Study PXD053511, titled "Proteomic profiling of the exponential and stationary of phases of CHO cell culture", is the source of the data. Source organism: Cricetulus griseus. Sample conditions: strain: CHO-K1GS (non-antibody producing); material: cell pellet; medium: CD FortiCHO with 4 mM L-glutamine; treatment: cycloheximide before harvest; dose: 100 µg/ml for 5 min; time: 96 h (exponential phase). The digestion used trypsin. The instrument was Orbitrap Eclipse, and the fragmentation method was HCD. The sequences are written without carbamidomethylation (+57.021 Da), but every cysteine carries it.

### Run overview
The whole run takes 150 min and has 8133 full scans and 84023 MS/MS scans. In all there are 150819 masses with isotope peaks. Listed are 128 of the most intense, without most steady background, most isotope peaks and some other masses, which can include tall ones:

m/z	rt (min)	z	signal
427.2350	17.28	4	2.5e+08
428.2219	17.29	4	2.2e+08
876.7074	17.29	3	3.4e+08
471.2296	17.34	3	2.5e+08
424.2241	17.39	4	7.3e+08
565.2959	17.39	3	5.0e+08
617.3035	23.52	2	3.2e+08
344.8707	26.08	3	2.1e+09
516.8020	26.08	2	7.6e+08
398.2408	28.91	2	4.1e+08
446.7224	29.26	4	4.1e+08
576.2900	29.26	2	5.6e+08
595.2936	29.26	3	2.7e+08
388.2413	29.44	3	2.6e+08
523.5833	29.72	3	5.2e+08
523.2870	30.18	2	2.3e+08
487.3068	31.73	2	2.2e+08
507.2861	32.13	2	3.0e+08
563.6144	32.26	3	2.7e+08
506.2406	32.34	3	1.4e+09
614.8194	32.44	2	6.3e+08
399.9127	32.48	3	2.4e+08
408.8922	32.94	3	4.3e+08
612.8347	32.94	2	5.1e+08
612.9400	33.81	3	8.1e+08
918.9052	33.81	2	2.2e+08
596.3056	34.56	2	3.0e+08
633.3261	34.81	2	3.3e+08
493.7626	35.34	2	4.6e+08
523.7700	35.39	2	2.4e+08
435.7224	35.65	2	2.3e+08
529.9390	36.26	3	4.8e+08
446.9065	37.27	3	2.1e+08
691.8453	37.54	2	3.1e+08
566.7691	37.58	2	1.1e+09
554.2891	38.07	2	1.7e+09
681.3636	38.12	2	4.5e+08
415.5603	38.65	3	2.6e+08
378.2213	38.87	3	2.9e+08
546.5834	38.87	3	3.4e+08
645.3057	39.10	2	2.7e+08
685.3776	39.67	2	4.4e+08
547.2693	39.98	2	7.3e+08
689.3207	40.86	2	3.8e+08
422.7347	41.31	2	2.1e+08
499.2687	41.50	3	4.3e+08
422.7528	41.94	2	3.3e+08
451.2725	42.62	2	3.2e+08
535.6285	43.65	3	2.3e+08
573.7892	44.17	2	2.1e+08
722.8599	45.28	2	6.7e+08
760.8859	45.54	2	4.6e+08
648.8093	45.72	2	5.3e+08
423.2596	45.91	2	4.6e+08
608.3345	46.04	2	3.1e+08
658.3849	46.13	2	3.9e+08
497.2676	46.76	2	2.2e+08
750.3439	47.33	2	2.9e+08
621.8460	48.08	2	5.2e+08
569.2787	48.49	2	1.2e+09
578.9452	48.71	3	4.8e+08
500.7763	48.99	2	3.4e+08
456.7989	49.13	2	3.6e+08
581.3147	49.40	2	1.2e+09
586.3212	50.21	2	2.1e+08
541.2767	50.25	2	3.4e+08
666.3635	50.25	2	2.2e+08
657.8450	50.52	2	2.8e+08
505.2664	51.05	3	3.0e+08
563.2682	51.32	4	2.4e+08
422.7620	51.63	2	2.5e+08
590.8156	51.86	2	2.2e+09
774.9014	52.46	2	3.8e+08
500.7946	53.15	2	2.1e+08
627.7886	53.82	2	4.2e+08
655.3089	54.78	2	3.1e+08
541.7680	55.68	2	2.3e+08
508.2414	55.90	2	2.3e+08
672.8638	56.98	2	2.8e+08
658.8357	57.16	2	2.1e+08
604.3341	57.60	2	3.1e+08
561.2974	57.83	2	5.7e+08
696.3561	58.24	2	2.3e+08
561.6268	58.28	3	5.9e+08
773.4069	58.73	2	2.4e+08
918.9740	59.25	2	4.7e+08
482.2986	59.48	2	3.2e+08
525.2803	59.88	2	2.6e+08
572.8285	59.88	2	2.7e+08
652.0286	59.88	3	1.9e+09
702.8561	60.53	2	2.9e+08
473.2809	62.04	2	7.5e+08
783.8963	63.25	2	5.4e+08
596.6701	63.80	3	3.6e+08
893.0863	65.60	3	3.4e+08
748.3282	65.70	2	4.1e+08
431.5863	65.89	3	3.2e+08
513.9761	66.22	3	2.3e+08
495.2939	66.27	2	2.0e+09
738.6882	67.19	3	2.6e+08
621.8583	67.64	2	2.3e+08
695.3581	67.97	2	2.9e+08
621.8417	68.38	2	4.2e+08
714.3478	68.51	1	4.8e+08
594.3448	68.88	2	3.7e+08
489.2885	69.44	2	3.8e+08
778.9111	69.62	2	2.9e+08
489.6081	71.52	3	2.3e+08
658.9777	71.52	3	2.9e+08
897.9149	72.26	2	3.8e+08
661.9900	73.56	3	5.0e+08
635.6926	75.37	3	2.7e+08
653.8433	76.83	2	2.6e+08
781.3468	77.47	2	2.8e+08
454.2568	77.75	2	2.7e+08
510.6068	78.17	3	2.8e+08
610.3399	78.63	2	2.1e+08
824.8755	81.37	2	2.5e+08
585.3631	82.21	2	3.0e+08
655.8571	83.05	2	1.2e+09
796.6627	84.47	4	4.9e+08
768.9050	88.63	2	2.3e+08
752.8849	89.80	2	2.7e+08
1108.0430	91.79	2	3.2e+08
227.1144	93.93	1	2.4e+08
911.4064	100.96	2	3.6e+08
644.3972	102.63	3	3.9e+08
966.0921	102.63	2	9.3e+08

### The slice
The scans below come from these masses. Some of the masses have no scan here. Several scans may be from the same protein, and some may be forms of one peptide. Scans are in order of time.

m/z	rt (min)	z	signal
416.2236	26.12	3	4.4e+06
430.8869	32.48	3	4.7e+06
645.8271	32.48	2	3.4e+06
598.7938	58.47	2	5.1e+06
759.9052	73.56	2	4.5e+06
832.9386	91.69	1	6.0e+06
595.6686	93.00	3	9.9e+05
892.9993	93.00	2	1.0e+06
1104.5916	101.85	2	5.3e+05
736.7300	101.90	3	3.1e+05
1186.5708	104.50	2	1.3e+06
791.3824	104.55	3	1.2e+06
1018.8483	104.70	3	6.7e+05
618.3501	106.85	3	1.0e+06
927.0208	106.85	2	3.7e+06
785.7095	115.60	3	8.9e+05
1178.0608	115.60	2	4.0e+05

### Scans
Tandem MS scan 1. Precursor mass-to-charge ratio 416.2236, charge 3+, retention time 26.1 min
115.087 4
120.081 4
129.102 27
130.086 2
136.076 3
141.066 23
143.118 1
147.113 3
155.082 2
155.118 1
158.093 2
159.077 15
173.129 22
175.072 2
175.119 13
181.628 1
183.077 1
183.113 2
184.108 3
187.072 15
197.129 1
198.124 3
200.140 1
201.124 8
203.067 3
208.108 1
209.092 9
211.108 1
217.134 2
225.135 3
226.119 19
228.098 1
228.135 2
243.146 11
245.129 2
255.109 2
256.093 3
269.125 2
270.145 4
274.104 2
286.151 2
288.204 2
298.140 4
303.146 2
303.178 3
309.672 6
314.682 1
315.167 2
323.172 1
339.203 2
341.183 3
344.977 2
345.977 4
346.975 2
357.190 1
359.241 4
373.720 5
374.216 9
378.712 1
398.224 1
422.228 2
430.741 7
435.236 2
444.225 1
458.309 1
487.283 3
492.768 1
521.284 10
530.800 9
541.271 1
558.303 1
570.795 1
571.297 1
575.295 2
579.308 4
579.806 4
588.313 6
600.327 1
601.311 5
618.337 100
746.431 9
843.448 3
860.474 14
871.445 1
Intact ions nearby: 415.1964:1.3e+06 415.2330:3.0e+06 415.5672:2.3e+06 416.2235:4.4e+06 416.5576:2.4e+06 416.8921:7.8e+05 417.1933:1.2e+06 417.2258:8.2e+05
Fragment matches:
175.12: y1
303.18: y2
374.22: y3
521.28: y4
618.34: y5
309.67: y5^2+
746.43: y6
373.72: y6^2+
860.47: y7
430.74: y7^2+
487.28: y8^2+
530.80: y9^2+
588.31: y10^2+
187.07: b2
274.10: b3
315.17: b6^2+
158.09: y1-NH3
286.15: y2-NH3
357.19: y3-NH3
601.31: y5-NH3
843.45: y7-NH3
422.23: y7-NH3^2+
579.31: y10-H2O^2+
256.09: b3-H2O
159.08: a2
173.13: int(SL-CO)
175.07: int(DS-CO)
183.11: int(SL-H2O)
200.14: int(LN-CO)
201.12: int(SL)
203.07: int(DS)
217.13: int(PF-CO)
228.14: int(LN)
243.15: int(NK)
245.13: int(PF)
444.23: int(PFAQ)
120.08: immonium F
579.81: y10-H2O^2+ 13C
Likeliest peptide: ADSLNKPFAQR [high]

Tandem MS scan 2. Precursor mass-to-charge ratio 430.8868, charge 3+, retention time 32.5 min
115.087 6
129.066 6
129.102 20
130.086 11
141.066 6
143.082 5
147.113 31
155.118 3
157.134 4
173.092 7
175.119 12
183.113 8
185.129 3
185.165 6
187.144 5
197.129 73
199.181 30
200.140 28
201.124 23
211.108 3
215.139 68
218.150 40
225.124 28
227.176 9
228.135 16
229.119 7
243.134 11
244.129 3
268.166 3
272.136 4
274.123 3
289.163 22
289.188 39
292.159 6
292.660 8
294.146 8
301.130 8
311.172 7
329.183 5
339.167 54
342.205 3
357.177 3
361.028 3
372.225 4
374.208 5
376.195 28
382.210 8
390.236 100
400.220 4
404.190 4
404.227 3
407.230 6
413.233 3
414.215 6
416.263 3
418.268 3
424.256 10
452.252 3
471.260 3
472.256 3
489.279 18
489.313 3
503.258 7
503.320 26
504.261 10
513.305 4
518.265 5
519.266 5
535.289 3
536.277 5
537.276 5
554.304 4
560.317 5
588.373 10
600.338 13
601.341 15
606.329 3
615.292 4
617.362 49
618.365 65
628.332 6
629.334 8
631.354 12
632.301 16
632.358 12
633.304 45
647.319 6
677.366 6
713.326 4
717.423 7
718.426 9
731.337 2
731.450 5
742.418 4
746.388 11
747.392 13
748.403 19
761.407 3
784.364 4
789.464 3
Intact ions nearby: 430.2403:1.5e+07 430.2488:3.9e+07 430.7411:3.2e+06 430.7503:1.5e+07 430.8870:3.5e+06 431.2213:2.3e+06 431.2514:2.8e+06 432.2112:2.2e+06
Fragment matches:
175.12: y1
289.16: y2
376.20: y3
489.28: y4
560.32: y5
301.13: b2
414.22: b3
731.34: b6
272.14: y2-NH3
472.26: y4-NH3
629.33: y6-H2O
713.33: b6-H2O
784.36: b7-H2O
Likeliest peptide: YHLTESALSNR [fairly high]
Another precursor seems to contribute: ELNITAAK (2+), giving y1 147.11, y2 218.15, b2 243.13, y3 289.19, b3 357.18, y4 390.24, y5 503.32, y6 617.36

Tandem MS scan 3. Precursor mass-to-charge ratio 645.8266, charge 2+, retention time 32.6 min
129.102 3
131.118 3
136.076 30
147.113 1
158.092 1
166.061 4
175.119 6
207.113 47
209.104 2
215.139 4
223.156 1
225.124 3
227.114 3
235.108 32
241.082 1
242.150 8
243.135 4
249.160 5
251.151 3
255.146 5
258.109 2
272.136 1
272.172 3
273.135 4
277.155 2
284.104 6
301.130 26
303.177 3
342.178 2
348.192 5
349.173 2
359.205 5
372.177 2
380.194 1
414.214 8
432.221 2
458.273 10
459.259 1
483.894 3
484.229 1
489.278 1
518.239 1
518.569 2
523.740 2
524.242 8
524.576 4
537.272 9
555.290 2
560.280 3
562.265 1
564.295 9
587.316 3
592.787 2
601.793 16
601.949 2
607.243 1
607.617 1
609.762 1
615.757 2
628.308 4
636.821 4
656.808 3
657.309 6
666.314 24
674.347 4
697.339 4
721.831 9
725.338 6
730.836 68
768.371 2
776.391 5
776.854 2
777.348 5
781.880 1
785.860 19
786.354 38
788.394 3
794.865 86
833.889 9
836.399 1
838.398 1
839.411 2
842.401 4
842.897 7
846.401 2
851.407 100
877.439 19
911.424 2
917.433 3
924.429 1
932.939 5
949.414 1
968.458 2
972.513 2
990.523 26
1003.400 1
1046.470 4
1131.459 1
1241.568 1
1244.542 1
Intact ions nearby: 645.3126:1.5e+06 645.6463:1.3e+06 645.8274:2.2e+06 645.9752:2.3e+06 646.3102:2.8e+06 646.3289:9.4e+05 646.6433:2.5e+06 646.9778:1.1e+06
Same neutral mass as scan 2, in a different charge state and at about the same time. Shared peaks include scan 2's b2, b3, y1 and y4.
Fragment matches:
175.12: y1
489.28: y4
776.39: y7
877.44: y8
990.52: y9
564.30: y10^2+
301.13: b2
414.21: b3
158.09: y1-NH3
272.14: y2-NH3
972.51: y9-H2O
555.29: y10-H2O^2+
273.14: a2
636.82: prec-H2O^2+
136.08: immonium Y
Likeliest peptide: YHLTESALSNR [high]
Another precursor seems to contribute: AYLQEEERENSEVSPR (3+), giving b2 235.11, y2 272.17, b3 348.19, y3 359.21, y4 458.27, y5 587.32, y6 674.35, y7 788.39, y8 917.43

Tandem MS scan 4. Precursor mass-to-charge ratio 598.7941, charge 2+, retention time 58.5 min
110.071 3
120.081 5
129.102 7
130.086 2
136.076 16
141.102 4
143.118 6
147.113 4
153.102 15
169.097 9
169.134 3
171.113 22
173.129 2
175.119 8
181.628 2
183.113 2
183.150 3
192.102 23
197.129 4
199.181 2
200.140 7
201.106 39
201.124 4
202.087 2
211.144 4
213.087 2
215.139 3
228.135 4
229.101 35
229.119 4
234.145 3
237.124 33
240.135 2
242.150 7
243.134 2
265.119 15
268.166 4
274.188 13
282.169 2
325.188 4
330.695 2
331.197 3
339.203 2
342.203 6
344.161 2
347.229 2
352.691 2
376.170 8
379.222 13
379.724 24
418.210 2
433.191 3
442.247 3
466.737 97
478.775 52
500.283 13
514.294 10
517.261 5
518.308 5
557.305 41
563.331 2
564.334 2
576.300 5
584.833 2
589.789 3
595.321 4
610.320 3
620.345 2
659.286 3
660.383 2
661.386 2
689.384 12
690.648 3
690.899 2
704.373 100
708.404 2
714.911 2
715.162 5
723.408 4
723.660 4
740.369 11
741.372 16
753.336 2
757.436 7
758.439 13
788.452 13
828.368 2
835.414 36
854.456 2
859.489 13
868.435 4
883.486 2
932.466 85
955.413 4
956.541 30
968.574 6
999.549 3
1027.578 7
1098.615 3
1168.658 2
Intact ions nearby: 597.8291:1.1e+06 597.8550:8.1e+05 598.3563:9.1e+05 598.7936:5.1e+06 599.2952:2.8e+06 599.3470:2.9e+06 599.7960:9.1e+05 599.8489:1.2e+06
Fragment matches:
175.12: y1
274.19: y2
500.28: y4
557.31: y5
704.37: y6
352.69: y6^2+
835.41: y7
418.21: y7^2+
932.47: y8
466.74: y8^2+
517.26: y9^2+
265.12: b2
344.16: b3-H2O
237.12: a2
589.79: prec-H2O^2+
201.11: int(PM-CO)
201.12: int(EV-CO)
229.10: int(PM)
229.12: int(EV)
376.17: int(PMF)
433.19: int(PMFG)
659.29: int(PMFGPE)
120.08: immonium F
136.08: immonium Y
Likeliest peptide: YTPMFGPEVR [high]
Another precursor seems to contribute: VAAPAVLNDISK (2+), giving y1 147.11, b2 171.11, y2 234.15, b3 242.15, b4 339.20, y3 347.23, y5 576.30, y6 689.38, y7 788.45, y8 859.49, y9 956.54, y10 1027.58, y11 1098.62

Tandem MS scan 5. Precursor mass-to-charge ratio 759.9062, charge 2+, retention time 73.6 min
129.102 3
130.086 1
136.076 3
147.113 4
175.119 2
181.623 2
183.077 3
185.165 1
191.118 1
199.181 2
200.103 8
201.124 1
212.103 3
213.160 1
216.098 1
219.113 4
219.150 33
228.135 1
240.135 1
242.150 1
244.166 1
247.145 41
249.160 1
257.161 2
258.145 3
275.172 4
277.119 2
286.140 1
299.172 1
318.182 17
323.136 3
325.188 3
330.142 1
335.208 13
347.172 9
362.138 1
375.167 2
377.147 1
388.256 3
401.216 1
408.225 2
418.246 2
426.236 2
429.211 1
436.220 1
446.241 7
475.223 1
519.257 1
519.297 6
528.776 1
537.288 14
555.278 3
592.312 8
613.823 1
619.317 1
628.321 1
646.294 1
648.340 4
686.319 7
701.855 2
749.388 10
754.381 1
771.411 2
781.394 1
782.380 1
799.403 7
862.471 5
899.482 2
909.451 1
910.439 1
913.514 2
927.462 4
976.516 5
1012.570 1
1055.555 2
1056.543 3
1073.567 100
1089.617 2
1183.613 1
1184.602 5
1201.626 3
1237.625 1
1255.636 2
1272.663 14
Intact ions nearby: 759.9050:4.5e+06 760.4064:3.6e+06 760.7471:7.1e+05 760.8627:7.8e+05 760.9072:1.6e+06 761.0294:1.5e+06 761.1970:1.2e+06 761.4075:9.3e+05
Fragment matches:
147.11: y1
275.17: y2
388.26: y3
519.30: y4
648.34: y5
749.39: y6
862.47: y7
976.52: y8
1073.57: y9
537.29: y9^2+
1201.63: y10
1272.66: y11
247.15: b2
318.18: b3
446.24: b4
129.10: y1-H2O
130.09: y1-NH3
257.16: y2-H2O
258.15: y2-NH3
1055.56: y9-H2O
1056.54: y9-NH3
528.78: y9-NH3^2+
1183.61: y10-H2O
1184.60: y10-NH3
592.31: y10-H2O^2+
1255.64: y11-NH3
628.32: y11-NH3^2+
701.86: y12-NH3^2+
429.21: b4-NH3
219.15: a2
418.25: a4
191.12: int(FA-CO)
200.10: int(AQ)
212.10: int(PN)
219.11: int(FA)
228.14: int(NL)
242.15: int(IQ)
325.19: int(PNL)
347.17: int(FAQ)
362.14: int(TEM)
426.24: int(PNLT)
475.22: int(LTEM)
555.28: int(PNLTE)
686.32: int(PNLTEM)
Likeliest peptide: VFAQPNLTEMIQK [high]

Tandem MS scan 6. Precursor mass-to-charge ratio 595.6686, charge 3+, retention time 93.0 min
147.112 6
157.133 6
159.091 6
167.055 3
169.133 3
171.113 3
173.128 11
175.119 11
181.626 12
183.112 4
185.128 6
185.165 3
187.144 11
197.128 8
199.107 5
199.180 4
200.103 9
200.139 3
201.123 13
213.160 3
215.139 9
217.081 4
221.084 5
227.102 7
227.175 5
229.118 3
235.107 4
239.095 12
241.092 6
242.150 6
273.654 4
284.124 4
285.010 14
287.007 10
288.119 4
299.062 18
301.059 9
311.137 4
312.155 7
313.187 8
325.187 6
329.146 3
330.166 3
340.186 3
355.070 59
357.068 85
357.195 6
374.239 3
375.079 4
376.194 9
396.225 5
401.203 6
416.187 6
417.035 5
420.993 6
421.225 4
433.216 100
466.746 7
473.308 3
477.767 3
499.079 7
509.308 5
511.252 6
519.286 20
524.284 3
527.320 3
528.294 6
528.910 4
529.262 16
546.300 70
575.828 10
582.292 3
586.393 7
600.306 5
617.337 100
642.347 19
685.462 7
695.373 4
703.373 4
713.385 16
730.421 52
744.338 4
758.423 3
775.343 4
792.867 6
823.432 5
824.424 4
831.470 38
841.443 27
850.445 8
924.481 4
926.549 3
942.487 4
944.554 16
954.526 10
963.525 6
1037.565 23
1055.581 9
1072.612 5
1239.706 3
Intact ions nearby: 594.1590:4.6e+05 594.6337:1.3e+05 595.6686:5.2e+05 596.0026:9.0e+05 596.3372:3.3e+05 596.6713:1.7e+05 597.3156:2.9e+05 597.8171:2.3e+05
Fragment matches:
175.12: y1
376.19: y3
433.22: y4
546.30: y5
273.65: y5^2+
617.34: y6
730.42: y7
831.47: y8
944.55: y9
1072.61: y10
201.12: b2
330.17: b3
401.20: b4
529.26: b5
642.35: b6
713.39: b7
841.44: b8
954.53: b9
1055.58: b10
1239.71: b12
416.19: y4-NH3
528.29: y5-H2O
600.31: y6-NH3
926.55: y9-H2O
183.11: b2-H2O
312.16: b3-H2O
511.25: b5-H2O
695.37: b7-H2O
823.43: b8-H2O
1037.57: b10-H2O
173.13: a2
157.13: int(LA-CO)
171.11: int(LG)
185.13: int(LA)
187.14: int(LT-CO)
197.13: int(LT-H2O)
200.10: int(AQ)
215.14: int(LT)
217.08: int(SE)
242.15: int(QL)
288.12: int(SEA)
311.14: int(EAQ-H2O)
313.19: int(AQL)
329.15: int(EAQ)
Likeliest peptide: LSEAQLAQLTLALGNSR [high]

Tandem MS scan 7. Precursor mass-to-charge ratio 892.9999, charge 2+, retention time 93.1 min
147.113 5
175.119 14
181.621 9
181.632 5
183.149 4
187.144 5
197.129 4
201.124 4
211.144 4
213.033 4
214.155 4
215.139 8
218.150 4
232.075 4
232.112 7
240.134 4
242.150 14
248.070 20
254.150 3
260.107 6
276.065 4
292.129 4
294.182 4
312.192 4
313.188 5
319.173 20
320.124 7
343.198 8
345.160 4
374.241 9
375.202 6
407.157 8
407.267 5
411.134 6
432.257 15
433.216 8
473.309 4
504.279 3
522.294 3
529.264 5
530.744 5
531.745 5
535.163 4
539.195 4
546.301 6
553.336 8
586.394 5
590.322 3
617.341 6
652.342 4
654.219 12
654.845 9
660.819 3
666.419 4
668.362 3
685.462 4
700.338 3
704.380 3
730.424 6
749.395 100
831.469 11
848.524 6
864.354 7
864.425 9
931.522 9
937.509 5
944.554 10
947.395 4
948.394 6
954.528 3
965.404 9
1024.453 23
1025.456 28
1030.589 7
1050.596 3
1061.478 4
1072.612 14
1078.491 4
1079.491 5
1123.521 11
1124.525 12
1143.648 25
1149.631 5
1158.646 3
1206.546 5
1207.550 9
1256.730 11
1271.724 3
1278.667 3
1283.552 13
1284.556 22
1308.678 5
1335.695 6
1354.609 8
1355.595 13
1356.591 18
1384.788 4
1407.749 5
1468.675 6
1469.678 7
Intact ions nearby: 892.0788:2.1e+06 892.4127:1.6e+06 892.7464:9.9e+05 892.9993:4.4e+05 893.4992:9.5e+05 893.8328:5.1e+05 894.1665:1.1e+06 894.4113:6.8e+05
Same neutral mass as scan 6, at another charge and at about the same time. Shared peaks include that scan's y1, y4, y5, y6, y7, y8, y9 and y10.
Fragment matches:
175.12: y1
433.22: y4
546.30: y5
617.34: y6
730.42: y7
831.47: y8
944.55: y9
1072.61: y10
1143.65: y11
1256.73: y12
1384.79: y13
201.12: b2
529.26: b5
954.53: b9
937.51: b9-NH3
Likeliest peptide: LSEAQLAQLTLALGNSR [high]
Another precursor seems to contribute: SCYQDPITLQLACVCDPGYIGSR (3+), giving b2 248.07, y3 319.17, b3 411.13, y4 432.26, b4 539.20, y6 652.34, b5 654.22, y7 749.40, b7 864.35, y8 864.43, b8 965.40, y9 1024.45, b9 1078.49, y10 1123.52, b10 1206.55, y11 1283.55

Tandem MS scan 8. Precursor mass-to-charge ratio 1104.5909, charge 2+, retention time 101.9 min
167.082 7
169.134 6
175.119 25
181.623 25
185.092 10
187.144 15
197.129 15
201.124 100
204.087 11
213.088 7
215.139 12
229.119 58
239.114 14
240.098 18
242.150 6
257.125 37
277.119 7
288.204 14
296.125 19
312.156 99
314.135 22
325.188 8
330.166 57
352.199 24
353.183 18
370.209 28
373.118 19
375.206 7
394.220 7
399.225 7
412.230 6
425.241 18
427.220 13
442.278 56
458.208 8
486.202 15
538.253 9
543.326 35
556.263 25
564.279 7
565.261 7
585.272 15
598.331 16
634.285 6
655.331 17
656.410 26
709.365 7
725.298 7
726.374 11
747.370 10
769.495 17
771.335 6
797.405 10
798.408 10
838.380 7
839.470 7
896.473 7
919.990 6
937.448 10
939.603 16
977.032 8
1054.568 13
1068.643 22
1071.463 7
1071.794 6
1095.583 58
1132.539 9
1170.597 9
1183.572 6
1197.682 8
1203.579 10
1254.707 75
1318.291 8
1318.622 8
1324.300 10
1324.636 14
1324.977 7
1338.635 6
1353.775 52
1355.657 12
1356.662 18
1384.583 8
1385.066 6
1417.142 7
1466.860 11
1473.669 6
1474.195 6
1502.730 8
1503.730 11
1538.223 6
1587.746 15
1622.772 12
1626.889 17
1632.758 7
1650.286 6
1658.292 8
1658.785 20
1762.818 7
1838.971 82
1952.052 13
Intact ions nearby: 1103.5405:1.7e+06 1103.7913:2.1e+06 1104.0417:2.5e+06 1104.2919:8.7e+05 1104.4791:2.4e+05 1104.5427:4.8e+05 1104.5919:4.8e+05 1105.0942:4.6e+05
Fragment matches:
175.12: y1
442.28: y4
543.33: y5
656.41: y6
769.50: y7
939.60: y9
1068.64: y10
1197.68: y11
1254.71: y12
1353.78: y13
1466.86: y14
1626.89: y15
1838.97: y17
919.99: y17^2+
1952.05: y18
257.13: b2
370.21: b3
239.11: b2-H2O
240.10: b2-NH3
352.20: b3-H2O
353.18: b3-NH3
564.28: b5-H2O
565.26: b5-NH3
725.30: b6-NH3
838.38: b7-NH3
937.45: b8-NH3
1095.58: prec-H2O^2+
185.09: int(PD-CO)
187.14: int(LT-CO)
197.13: int(LT-H2O)
213.09: int(PD)
215.14: int(LT)
242.15: int(QL)
373.12: int(PDC)
399.23: int(IVGE)
486.20: int(LPDC)
585.27: int(PDCIV)
Likeliest peptide: QQLPDCIVGEEGLILTPLGR [high]
Another precursor seems to contribute: DITLPSELEVAAVQIENKENEQAQEEFGEDSQLQSVQHK (4+), giving b2 229.12, b3 330.17, y3 412.23, y5 598.33, y7 839.47, y9 1054.57, y12 1355.66, y13 1502.73

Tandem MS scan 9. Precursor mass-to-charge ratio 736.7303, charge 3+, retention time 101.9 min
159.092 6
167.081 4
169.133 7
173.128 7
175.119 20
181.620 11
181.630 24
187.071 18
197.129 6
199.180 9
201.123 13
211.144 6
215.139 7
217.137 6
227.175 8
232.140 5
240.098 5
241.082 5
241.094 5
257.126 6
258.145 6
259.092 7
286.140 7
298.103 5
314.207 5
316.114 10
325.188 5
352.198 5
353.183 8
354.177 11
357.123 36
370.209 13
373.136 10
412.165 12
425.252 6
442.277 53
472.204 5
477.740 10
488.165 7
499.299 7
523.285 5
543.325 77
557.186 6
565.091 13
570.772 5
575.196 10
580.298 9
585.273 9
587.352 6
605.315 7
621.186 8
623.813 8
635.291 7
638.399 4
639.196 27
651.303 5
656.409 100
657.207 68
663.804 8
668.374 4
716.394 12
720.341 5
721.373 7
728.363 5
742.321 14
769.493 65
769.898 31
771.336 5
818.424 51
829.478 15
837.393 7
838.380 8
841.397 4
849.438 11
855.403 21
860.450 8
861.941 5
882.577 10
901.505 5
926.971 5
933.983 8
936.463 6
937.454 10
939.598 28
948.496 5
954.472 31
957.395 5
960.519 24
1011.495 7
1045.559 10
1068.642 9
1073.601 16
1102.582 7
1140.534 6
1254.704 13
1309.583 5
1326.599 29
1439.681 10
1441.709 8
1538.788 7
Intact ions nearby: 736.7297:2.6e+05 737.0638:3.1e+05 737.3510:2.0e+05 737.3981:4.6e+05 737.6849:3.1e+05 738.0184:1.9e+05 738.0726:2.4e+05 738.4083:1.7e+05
Same neutral mass as scan 8, at another charge and at about the same time. Shared peaks include that scan's y1, y4, y5, y6, y7, y9, y10 and y12.
Fragment matches:
175.12: y1
232.14: y2
442.28: y4
543.33: y5
656.41: y6
769.49: y7
882.58: y8
939.60: y9
1068.64: y10
1254.70: y12
257.13: b2
370.21: b3
742.32: b6
855.40: b7
954.47: b8
1011.50: b9
1140.53: b10
1326.60: b12
1439.68: b13
425.25: y4-NH3
638.40: y6-H2O
240.10: b2-NH3
352.20: b3-H2O
353.18: b3-NH3
837.39: b7-H2O
838.38: b7-NH3
936.46: b8-H2O
1309.58: b12-NH3
187.07: int(GE)
197.13: int(LT-H2O)
199.18: int(LI-CO)
211.14: int(LP)
215.14: int(LT)
227.18: int(LI)
241.08: int(EE-H2O)
259.09: int(EE)
286.14: int(VGE)
298.10: int(GEE-H2O)
316.11: int(GEE)
373.14: int(GEEG)
585.27: int(PDCIV)
Likeliest peptide: QQLPDCIVGEEGLILTPLGR [high]

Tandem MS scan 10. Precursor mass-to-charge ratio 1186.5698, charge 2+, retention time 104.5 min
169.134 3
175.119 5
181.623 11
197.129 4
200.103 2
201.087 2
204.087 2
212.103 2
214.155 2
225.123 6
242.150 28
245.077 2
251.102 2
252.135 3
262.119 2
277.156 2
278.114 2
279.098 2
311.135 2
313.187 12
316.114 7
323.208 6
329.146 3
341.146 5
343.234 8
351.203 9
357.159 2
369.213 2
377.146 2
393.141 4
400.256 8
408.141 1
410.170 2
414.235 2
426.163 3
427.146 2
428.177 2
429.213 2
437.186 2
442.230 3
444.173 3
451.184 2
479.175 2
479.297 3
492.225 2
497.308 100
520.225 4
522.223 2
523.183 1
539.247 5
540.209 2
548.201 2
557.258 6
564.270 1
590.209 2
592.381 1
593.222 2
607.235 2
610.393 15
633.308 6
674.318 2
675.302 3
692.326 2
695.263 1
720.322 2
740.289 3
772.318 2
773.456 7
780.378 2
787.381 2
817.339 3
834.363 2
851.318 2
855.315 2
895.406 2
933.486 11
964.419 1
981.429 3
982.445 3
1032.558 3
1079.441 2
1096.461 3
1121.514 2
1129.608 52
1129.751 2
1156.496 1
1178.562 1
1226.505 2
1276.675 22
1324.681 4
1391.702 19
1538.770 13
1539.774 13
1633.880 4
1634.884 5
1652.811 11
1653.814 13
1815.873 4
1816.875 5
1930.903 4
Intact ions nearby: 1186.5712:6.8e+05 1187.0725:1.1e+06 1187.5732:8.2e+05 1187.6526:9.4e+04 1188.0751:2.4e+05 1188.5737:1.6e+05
Fragment matches:
343.23: y3
400.26: y4
497.31: y5
610.39: y6
773.46: y7
933.49: y8
1032.56: y9
1129.61: y10
1276.68: y11
1391.70: y12
1538.77: y13
1652.81: y14
1815.87: y15
1930.90: y16
242.15: b2
313.19: b3
442.23: b4
557.26: b5
720.32: b6
834.36: b7
981.43: b8
1096.46: b9
1121.51: y19-NH3^2+
225.12: b2-NH3
539.25: b5-H2O
817.34: b7-NH3
1079.44: b9-NH3
1226.51: b10-NH3
214.16: a2
414.24: a4
692.33: a6
169.13: int(PV-CO)
197.13: int(PV)
200.10: int(QA)
201.09: int(AE)
245.08: int(ED)
251.10: int(DY-CO)
252.14: int(PGP)
262.12: int(NF)
277.16: int(YL)
278.11: int(YN)
279.10: int(DY)
311.14: int(QAE-H2O)
316.11: int(AED)
329.15: int(QAE)
351.20: int(PGPV)
357.16: int(PVC)
377.15: int(NFD)
393.14: int(DYN)
408.14: int(EDY)
410.17: int(FDF)
437.19: int(CYL)
444.17: int(QAED)
479.18: int(AEDY)
520.23: int(PVCY)
540.21: int(DYNF)
633.31: int(PVCYL)
1539.77: y13 13C
1653.81: y14 13C
1816.88: y15 13C
Likeliest peptide: LQAEDYNFDFPVCYLPGPVK [high]

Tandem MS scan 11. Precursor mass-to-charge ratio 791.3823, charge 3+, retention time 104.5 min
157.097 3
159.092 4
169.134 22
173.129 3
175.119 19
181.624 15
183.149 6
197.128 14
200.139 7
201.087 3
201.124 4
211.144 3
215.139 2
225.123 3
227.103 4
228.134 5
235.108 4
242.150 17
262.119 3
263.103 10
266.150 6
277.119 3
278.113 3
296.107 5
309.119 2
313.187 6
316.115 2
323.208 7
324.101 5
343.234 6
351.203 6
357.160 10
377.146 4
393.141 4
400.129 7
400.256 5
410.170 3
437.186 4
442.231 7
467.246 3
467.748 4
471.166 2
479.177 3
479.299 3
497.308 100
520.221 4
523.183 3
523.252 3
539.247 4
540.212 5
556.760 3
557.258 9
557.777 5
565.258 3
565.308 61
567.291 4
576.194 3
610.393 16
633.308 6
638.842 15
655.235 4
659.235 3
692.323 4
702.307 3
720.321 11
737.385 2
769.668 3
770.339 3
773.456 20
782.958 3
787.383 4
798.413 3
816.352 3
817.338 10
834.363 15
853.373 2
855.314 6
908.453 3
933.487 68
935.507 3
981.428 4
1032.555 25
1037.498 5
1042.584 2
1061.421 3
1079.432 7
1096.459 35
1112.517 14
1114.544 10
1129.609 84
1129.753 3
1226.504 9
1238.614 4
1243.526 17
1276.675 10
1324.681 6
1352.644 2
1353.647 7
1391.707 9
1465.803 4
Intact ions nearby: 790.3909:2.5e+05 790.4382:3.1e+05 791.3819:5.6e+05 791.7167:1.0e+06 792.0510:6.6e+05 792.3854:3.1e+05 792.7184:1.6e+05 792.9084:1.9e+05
The same neutral mass as scan 10, at another charge and at about the same time. Shared peaks include that scan's y5, y6, y7, y8, y9, y10, y11 and y12.
Fragment matches:
343.23: y3
400.26: y4
497.31: y5
610.39: y6
773.46: y7
933.49: y8
467.25: y8^2+
1032.56: y9
1129.61: y10
565.31: y10^2+
1276.68: y11
638.84: y11^2+
1391.71: y12
242.15: b2
313.19: b3
442.23: b4
557.26: b5
720.32: b6
834.36: b7
981.43: b8
1096.46: b9
1243.53: b10
225.12: b2-NH3
539.25: b5-H2O
702.31: b6-H2O
816.35: b7-H2O
817.34: b7-NH3
1079.43: b9-NH3
1226.50: b10-NH3
692.32: a6
169.13: int(PV-CO)
183.15: int(LP-CO)
197.13: int(PV)
201.09: int(AE)
211.14: int(LP)
235.11: int(FD-CO)
262.12: int(NF)
263.10: int(FD)
278.11: int(YN)
296.11: int(CY-CO)
316.12: int(AED)
324.10: int(CY)
351.20: int(PGPV)
357.16: int(PVC)
377.15: int(NFD)
393.14: int(DYN)
410.17: int(FDF)
437.19: int(CYL)
479.18: int(AEDY)
520.22: int(PVCY)
540.21: int(DYNF)
633.31: int(PVCYL)
467.75: y8^2+ 13C
Likeliest peptide: LQAEDYNFDFPVCYLPGPVK [high]

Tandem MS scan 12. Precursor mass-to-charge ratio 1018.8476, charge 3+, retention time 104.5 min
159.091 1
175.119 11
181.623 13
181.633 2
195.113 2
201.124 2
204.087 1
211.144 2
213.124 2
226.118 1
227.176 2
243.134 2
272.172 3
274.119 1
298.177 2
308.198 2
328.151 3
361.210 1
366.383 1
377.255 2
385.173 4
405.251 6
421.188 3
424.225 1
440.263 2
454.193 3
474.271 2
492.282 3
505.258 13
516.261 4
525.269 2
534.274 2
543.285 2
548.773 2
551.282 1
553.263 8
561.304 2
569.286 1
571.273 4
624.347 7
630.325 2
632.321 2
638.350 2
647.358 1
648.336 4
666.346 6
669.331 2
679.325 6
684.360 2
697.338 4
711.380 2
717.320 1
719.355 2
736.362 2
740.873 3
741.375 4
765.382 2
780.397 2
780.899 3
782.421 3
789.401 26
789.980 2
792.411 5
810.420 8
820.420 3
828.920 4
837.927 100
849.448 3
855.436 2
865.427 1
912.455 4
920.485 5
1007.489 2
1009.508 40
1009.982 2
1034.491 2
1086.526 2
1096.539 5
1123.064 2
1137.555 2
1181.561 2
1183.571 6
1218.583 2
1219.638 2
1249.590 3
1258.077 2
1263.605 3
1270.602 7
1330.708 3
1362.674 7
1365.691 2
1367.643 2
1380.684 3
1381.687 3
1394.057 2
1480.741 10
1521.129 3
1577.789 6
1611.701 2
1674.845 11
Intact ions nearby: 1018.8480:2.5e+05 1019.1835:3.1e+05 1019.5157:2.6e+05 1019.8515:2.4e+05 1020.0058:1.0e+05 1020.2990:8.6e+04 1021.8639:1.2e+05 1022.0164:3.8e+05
Fragment matches:
175.12: y1
272.17: y2
440.26: y4
624.35: y6
711.38: y7
855.44: y9
912.46: y10
1009.51: y11
505.26: y11^2+
1096.54: y12
548.77: y12^2+
1183.57: y13
1270.60: y14
1480.74: y16
740.87: y16^2+
1577.79: y17
789.40: y17^2+
1674.85: y18
837.93: y18^2+
1123.06: y24^2+
697.34: b5
810.42: b6
1137.56: b9
1380.68: b12
780.40: y8-H2O
828.92: y18-H2O^2+
679.33: b5-H2O
792.41: b6-H2O
1263.61: b11-H2O
1362.67: b12-H2O
782.42: a6
195.11: int(PP)
201.12: int(LS)
211.14: int(LP)
274.12: int(SW)
298.18: int(PLS)
308.20: int(PPL)
328.15: int(PTE)
385.17: int(PTEG)
405.25: int(PPPL)
421.19: int(SWF)
492.28: int(PPPLS)
534.27: int(LSWF)
571.27: int(PTEGSV)
159.09: immonium W
741.38: y16^2+ 13C
1381.69: b12 13C
Likeliest peptide: YLSWFLPTEGSVPPPLSSSPGGSSPSPAPR [high]

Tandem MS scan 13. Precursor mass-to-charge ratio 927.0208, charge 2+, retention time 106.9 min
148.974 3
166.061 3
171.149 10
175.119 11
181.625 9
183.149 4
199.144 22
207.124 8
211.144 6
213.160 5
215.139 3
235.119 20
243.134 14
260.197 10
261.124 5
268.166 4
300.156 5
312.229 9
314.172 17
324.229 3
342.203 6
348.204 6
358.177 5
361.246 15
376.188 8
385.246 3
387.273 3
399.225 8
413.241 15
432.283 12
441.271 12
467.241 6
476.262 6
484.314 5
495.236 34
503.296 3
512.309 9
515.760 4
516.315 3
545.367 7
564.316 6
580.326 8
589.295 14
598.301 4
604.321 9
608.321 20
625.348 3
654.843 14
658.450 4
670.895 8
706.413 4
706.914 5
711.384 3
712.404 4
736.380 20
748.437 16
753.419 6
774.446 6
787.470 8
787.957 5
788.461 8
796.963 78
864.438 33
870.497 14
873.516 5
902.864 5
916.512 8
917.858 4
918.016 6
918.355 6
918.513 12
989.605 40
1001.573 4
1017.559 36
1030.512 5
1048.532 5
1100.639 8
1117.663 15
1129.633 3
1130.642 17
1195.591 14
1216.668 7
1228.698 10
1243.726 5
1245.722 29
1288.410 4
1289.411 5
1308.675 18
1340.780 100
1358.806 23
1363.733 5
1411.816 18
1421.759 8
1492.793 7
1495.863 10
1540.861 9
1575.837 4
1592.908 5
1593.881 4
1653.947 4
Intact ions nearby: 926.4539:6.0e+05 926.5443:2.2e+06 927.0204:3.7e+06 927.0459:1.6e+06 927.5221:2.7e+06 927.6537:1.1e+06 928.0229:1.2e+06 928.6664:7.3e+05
Fragment matches:
260.20: y2
361.25: y3
432.28: y4
545.37: y5
658.45: y6
989.61: y9
1117.66: y10
1245.72: y11
1358.81: y12
1495.86: y13
748.44: y13^2+
1592.91: y14
796.96: y14^2+
870.50: y15^2+
261.12: b2
358.18: b3
495.24: b4
608.32: b5
736.38: b6
864.44: b7
1048.53: b9
1195.59: b10
598.30: b10^2+
1308.68: b11
654.84: b11^2+
1421.76: b12
711.38: b12^2+
1492.79: b13
1100.64: y10-NH3
1228.70: y11-NH3
787.96: y14-H2O^2+
1030.51: b9-H2O
515.76: b9-H2O^2+
589.30: b10-H2O^2+
1575.84: b14-H2O
467.24: a4
580.33: a5
918.02: prec-H2O^2+
918.51: prec-NH3^2+
207.12: int(PH-CO)
215.14: int(TL)
235.12: int(PH)
348.20: int(PHL)
476.26: int(PHLQ)
604.32: int(PHLQQ)
788.46: y14-H2O^2+ 13C
Likeliest peptide: [+42.0106]-AFPHLQQPSFLLATLK [high]
Another precursor seems to contribute: LFDIFSQQVATVIQSR (2+), giving y1 175.12, b3 376.19, y4 503.30, y7 774.45, y8 873.52, y9 1001.57, y10 1129.63, y11 1216.67, y12 1363.73

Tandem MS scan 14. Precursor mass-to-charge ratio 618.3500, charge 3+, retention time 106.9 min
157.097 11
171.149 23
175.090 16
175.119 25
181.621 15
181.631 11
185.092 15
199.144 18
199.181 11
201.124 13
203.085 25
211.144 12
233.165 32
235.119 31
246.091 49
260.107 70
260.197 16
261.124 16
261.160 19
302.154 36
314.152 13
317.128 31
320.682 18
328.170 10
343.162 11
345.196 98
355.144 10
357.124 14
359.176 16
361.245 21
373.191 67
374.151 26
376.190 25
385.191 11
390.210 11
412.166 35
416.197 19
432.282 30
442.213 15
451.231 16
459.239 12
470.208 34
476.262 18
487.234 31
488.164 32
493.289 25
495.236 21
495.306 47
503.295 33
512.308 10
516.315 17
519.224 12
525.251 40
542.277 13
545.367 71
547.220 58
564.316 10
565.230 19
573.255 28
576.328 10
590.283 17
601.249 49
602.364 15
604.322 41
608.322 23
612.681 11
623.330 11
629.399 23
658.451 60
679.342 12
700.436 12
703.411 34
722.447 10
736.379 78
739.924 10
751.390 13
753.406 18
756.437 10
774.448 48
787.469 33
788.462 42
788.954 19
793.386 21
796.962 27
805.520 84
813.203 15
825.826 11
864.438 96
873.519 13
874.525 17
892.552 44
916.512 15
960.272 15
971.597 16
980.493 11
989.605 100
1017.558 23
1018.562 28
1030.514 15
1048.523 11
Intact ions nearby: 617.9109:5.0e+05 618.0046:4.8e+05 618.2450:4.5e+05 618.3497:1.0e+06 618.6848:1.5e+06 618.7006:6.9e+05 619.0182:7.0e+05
The same neutral mass as scan 13, in a different charge state and at about the same time. The peaks in common include that scan's b9, y2, y3, y4, y5, y6, y9 and y14^2+.
Fragment matches:
260.20: y2
361.25: y3
432.28: y4
545.37: y5
658.45: y6
805.52: y7
892.55: y8
989.61: y9
495.31: y9^2+
796.96: y14^2+
261.12: b2
495.24: b4
608.32: b5
736.38: b6
864.44: b7
1048.52: b9
971.60: y9-H2O
739.92: y13-NH3^2+
1030.51: b9-H2O
612.68: prec-NH3^3+
476.26: int(PHLQ)
604.32: int(PHLQQ)
Likeliest peptide: [+42.0106]-AFPHLQQPSFLLATLK [high]
Another precursor seems to contribute: LFDIFSQQVATVIQSR (3+), giving y1 175.12, b2 261.16, b3 376.19, y3 390.21, y4 503.30, y5 602.36, y6 703.41, y7 774.45, y8 873.52

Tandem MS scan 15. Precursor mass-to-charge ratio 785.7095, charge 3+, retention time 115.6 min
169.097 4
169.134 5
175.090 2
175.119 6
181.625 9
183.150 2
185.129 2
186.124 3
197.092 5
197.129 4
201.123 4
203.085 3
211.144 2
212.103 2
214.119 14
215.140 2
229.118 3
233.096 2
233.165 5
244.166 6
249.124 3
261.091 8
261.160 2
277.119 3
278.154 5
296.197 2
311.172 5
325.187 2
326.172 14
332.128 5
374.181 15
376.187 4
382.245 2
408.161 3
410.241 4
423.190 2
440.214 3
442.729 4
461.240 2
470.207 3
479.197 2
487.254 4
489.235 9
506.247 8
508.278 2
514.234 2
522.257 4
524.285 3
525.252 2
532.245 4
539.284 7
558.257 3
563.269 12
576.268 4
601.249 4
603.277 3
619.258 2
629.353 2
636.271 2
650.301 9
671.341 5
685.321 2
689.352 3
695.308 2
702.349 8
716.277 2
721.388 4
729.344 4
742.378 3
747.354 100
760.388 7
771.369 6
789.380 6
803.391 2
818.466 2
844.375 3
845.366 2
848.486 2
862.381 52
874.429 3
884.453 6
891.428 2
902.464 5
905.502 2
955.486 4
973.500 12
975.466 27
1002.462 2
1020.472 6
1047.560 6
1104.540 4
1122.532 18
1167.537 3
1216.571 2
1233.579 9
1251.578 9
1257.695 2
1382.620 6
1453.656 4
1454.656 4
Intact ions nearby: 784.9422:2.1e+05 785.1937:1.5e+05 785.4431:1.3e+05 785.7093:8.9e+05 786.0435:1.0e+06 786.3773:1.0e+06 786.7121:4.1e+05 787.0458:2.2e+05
Fragment matches:
278.15: y2
506.25: y4
563.27: y5
650.30: y6
747.35: y7
374.18: y7^2+
862.38: y8
975.47: y9
1122.53: y10
1251.58: y11
1382.62: y12
1453.66: y13
214.12: b2
311.17: b3
410.24: b4
539.28: b5
702.35: b6
789.38: b7
902.46: b8
973.50: b9
1104.54: b10
1233.58: b11
729.34: y7-H2O
844.38: y8-H2O
197.09: b2-NH3
522.26: b5-NH3
685.32: b6-NH3
771.37: b7-H2O
884.45: b8-H2O
955.49: b9-H2O
186.12: a2
382.25: a4
169.13: int(PV-CO)
175.09: int(AM-CO)
185.13: int(IA)
197.13: int(PV)
201.12: int(SI)
203.09: int(AM)
212.10: int(NP)
229.12: int(VE)
233.10: int(ME-CO)
233.17: int(FL-CO)
249.12: int(EF-CO)
261.09: int(ME)
261.16: int(FL)
277.12: int(EF)
326.17: int(PVE)
332.13: int(AME)
376.19: int(FLD)
408.16: int(MEF)
440.21: int(NPVE)
470.21: int(PSGPM)
479.20: int(AMEF)
489.24: int(PVEY)
576.27: int(PVEYS)
601.25: int(PSGPMM)
689.35: int(PVEYSI)
1454.66: y13 13C
Likeliest peptide: VNPVEYSIAMEFLDPSGPMMK [high]

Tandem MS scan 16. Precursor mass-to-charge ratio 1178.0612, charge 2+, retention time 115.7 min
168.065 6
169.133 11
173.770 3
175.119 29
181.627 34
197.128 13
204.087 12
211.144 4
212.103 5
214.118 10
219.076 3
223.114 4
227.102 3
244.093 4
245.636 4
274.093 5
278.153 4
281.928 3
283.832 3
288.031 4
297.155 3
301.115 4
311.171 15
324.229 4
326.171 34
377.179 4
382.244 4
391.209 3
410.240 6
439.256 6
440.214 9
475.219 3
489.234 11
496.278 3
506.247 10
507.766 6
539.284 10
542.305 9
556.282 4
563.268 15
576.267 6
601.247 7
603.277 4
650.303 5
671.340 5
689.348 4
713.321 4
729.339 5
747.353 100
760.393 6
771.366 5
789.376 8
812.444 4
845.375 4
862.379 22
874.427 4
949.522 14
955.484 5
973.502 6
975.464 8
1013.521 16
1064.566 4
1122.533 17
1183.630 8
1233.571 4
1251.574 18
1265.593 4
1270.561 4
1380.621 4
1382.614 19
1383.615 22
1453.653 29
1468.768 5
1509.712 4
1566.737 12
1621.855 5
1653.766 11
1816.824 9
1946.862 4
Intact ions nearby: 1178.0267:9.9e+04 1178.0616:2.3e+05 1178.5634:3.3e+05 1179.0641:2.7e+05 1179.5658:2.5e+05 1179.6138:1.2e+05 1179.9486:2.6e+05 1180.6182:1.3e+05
The same neutral mass as scan 15, in a different charge state and at about the same time. Shared peaks include that scan's y6, y7, y8, y9, y10, y11, y12 and y13.
Fragment matches:
278.15: y2
506.25: y4
563.27: y5
650.30: y6
747.35: y7
862.38: y8
975.46: y9
1122.53: y10
1251.57: y11
1382.61: y12
1453.65: y13
1566.74: y14
1653.77: y15
1816.82: y16
214.12: b2
311.17: b3
410.24: b4
539.28: b5
789.38: b7
973.50: b9
729.34: y7-H2O
771.37: b7-H2O
955.48: b9-H2O
382.24: a4
169.13: int(PV-CO)
197.13: int(PV)
212.10: int(NP)
326.17: int(PVE)
440.21: int(NPVE)
489.23: int(PVEY)
576.27: int(PVEYS)
601.25: int(PSGPMM)
689.35: int(PVEYSI)
1383.62: y12 13C
Likeliest peptide: VNPVEYSIAMEFLDPSGPMMK [high]

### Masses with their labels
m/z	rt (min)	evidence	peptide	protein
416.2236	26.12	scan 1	ADSLNKPFAQR	Smpd4
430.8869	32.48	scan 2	YHLTESALSNR	Smpd4
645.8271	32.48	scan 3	YHLTESALSNR	Smpd4
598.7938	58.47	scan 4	YTPMFGPEVR	Smpd4
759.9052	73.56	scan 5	VFAQPNLTEMIQK	Smpd4
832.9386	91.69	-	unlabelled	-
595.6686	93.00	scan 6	LSEAQLAQLTLALGNSR	Smpd4
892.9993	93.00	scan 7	LSEAQLAQLTLALGNSR	Smpd4
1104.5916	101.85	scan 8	QQLPDCIVGEEGLILTPLGR	Smpd4
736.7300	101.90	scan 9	QQLPDCIVGEEGLILTPLGR	Smpd4
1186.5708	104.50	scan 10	LQAEDYNFDFPVCYLPGPVK	Smpd4
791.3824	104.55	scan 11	LQAEDYNFDFPVCYLPGPVK	Smpd4
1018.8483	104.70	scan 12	YLSWFLPTEGSVPPPLSSSPGGSSPSPAPR	Smpd4
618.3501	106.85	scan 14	[+42.0106]-AFPHLQQPSFLLATLK	Smpd4
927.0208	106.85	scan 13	[+42.0106]-AFPHLQQPSFLLATLK	Smpd4
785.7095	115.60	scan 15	VNPVEYSIAMEFLDPSGPMMK	Smpd4
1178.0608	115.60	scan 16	VNPVEYSIAMEFLDPSGPMMK	Smpd4

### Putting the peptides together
- Scans 1, 2, 3, 4, 5, 6, 7, 8, 9, 10, 11, 12, 13, 14, 15 and 16: 10 peptides of Sphingomyelin phosphodiesterase 4 (Smpd4, A0A8C2QLT4). These scans cover residues 43-69, 116-136, 141-160, 232-261, 512-524, 579-588, 669-685, 691-710 and 776-786 of its 864 residues.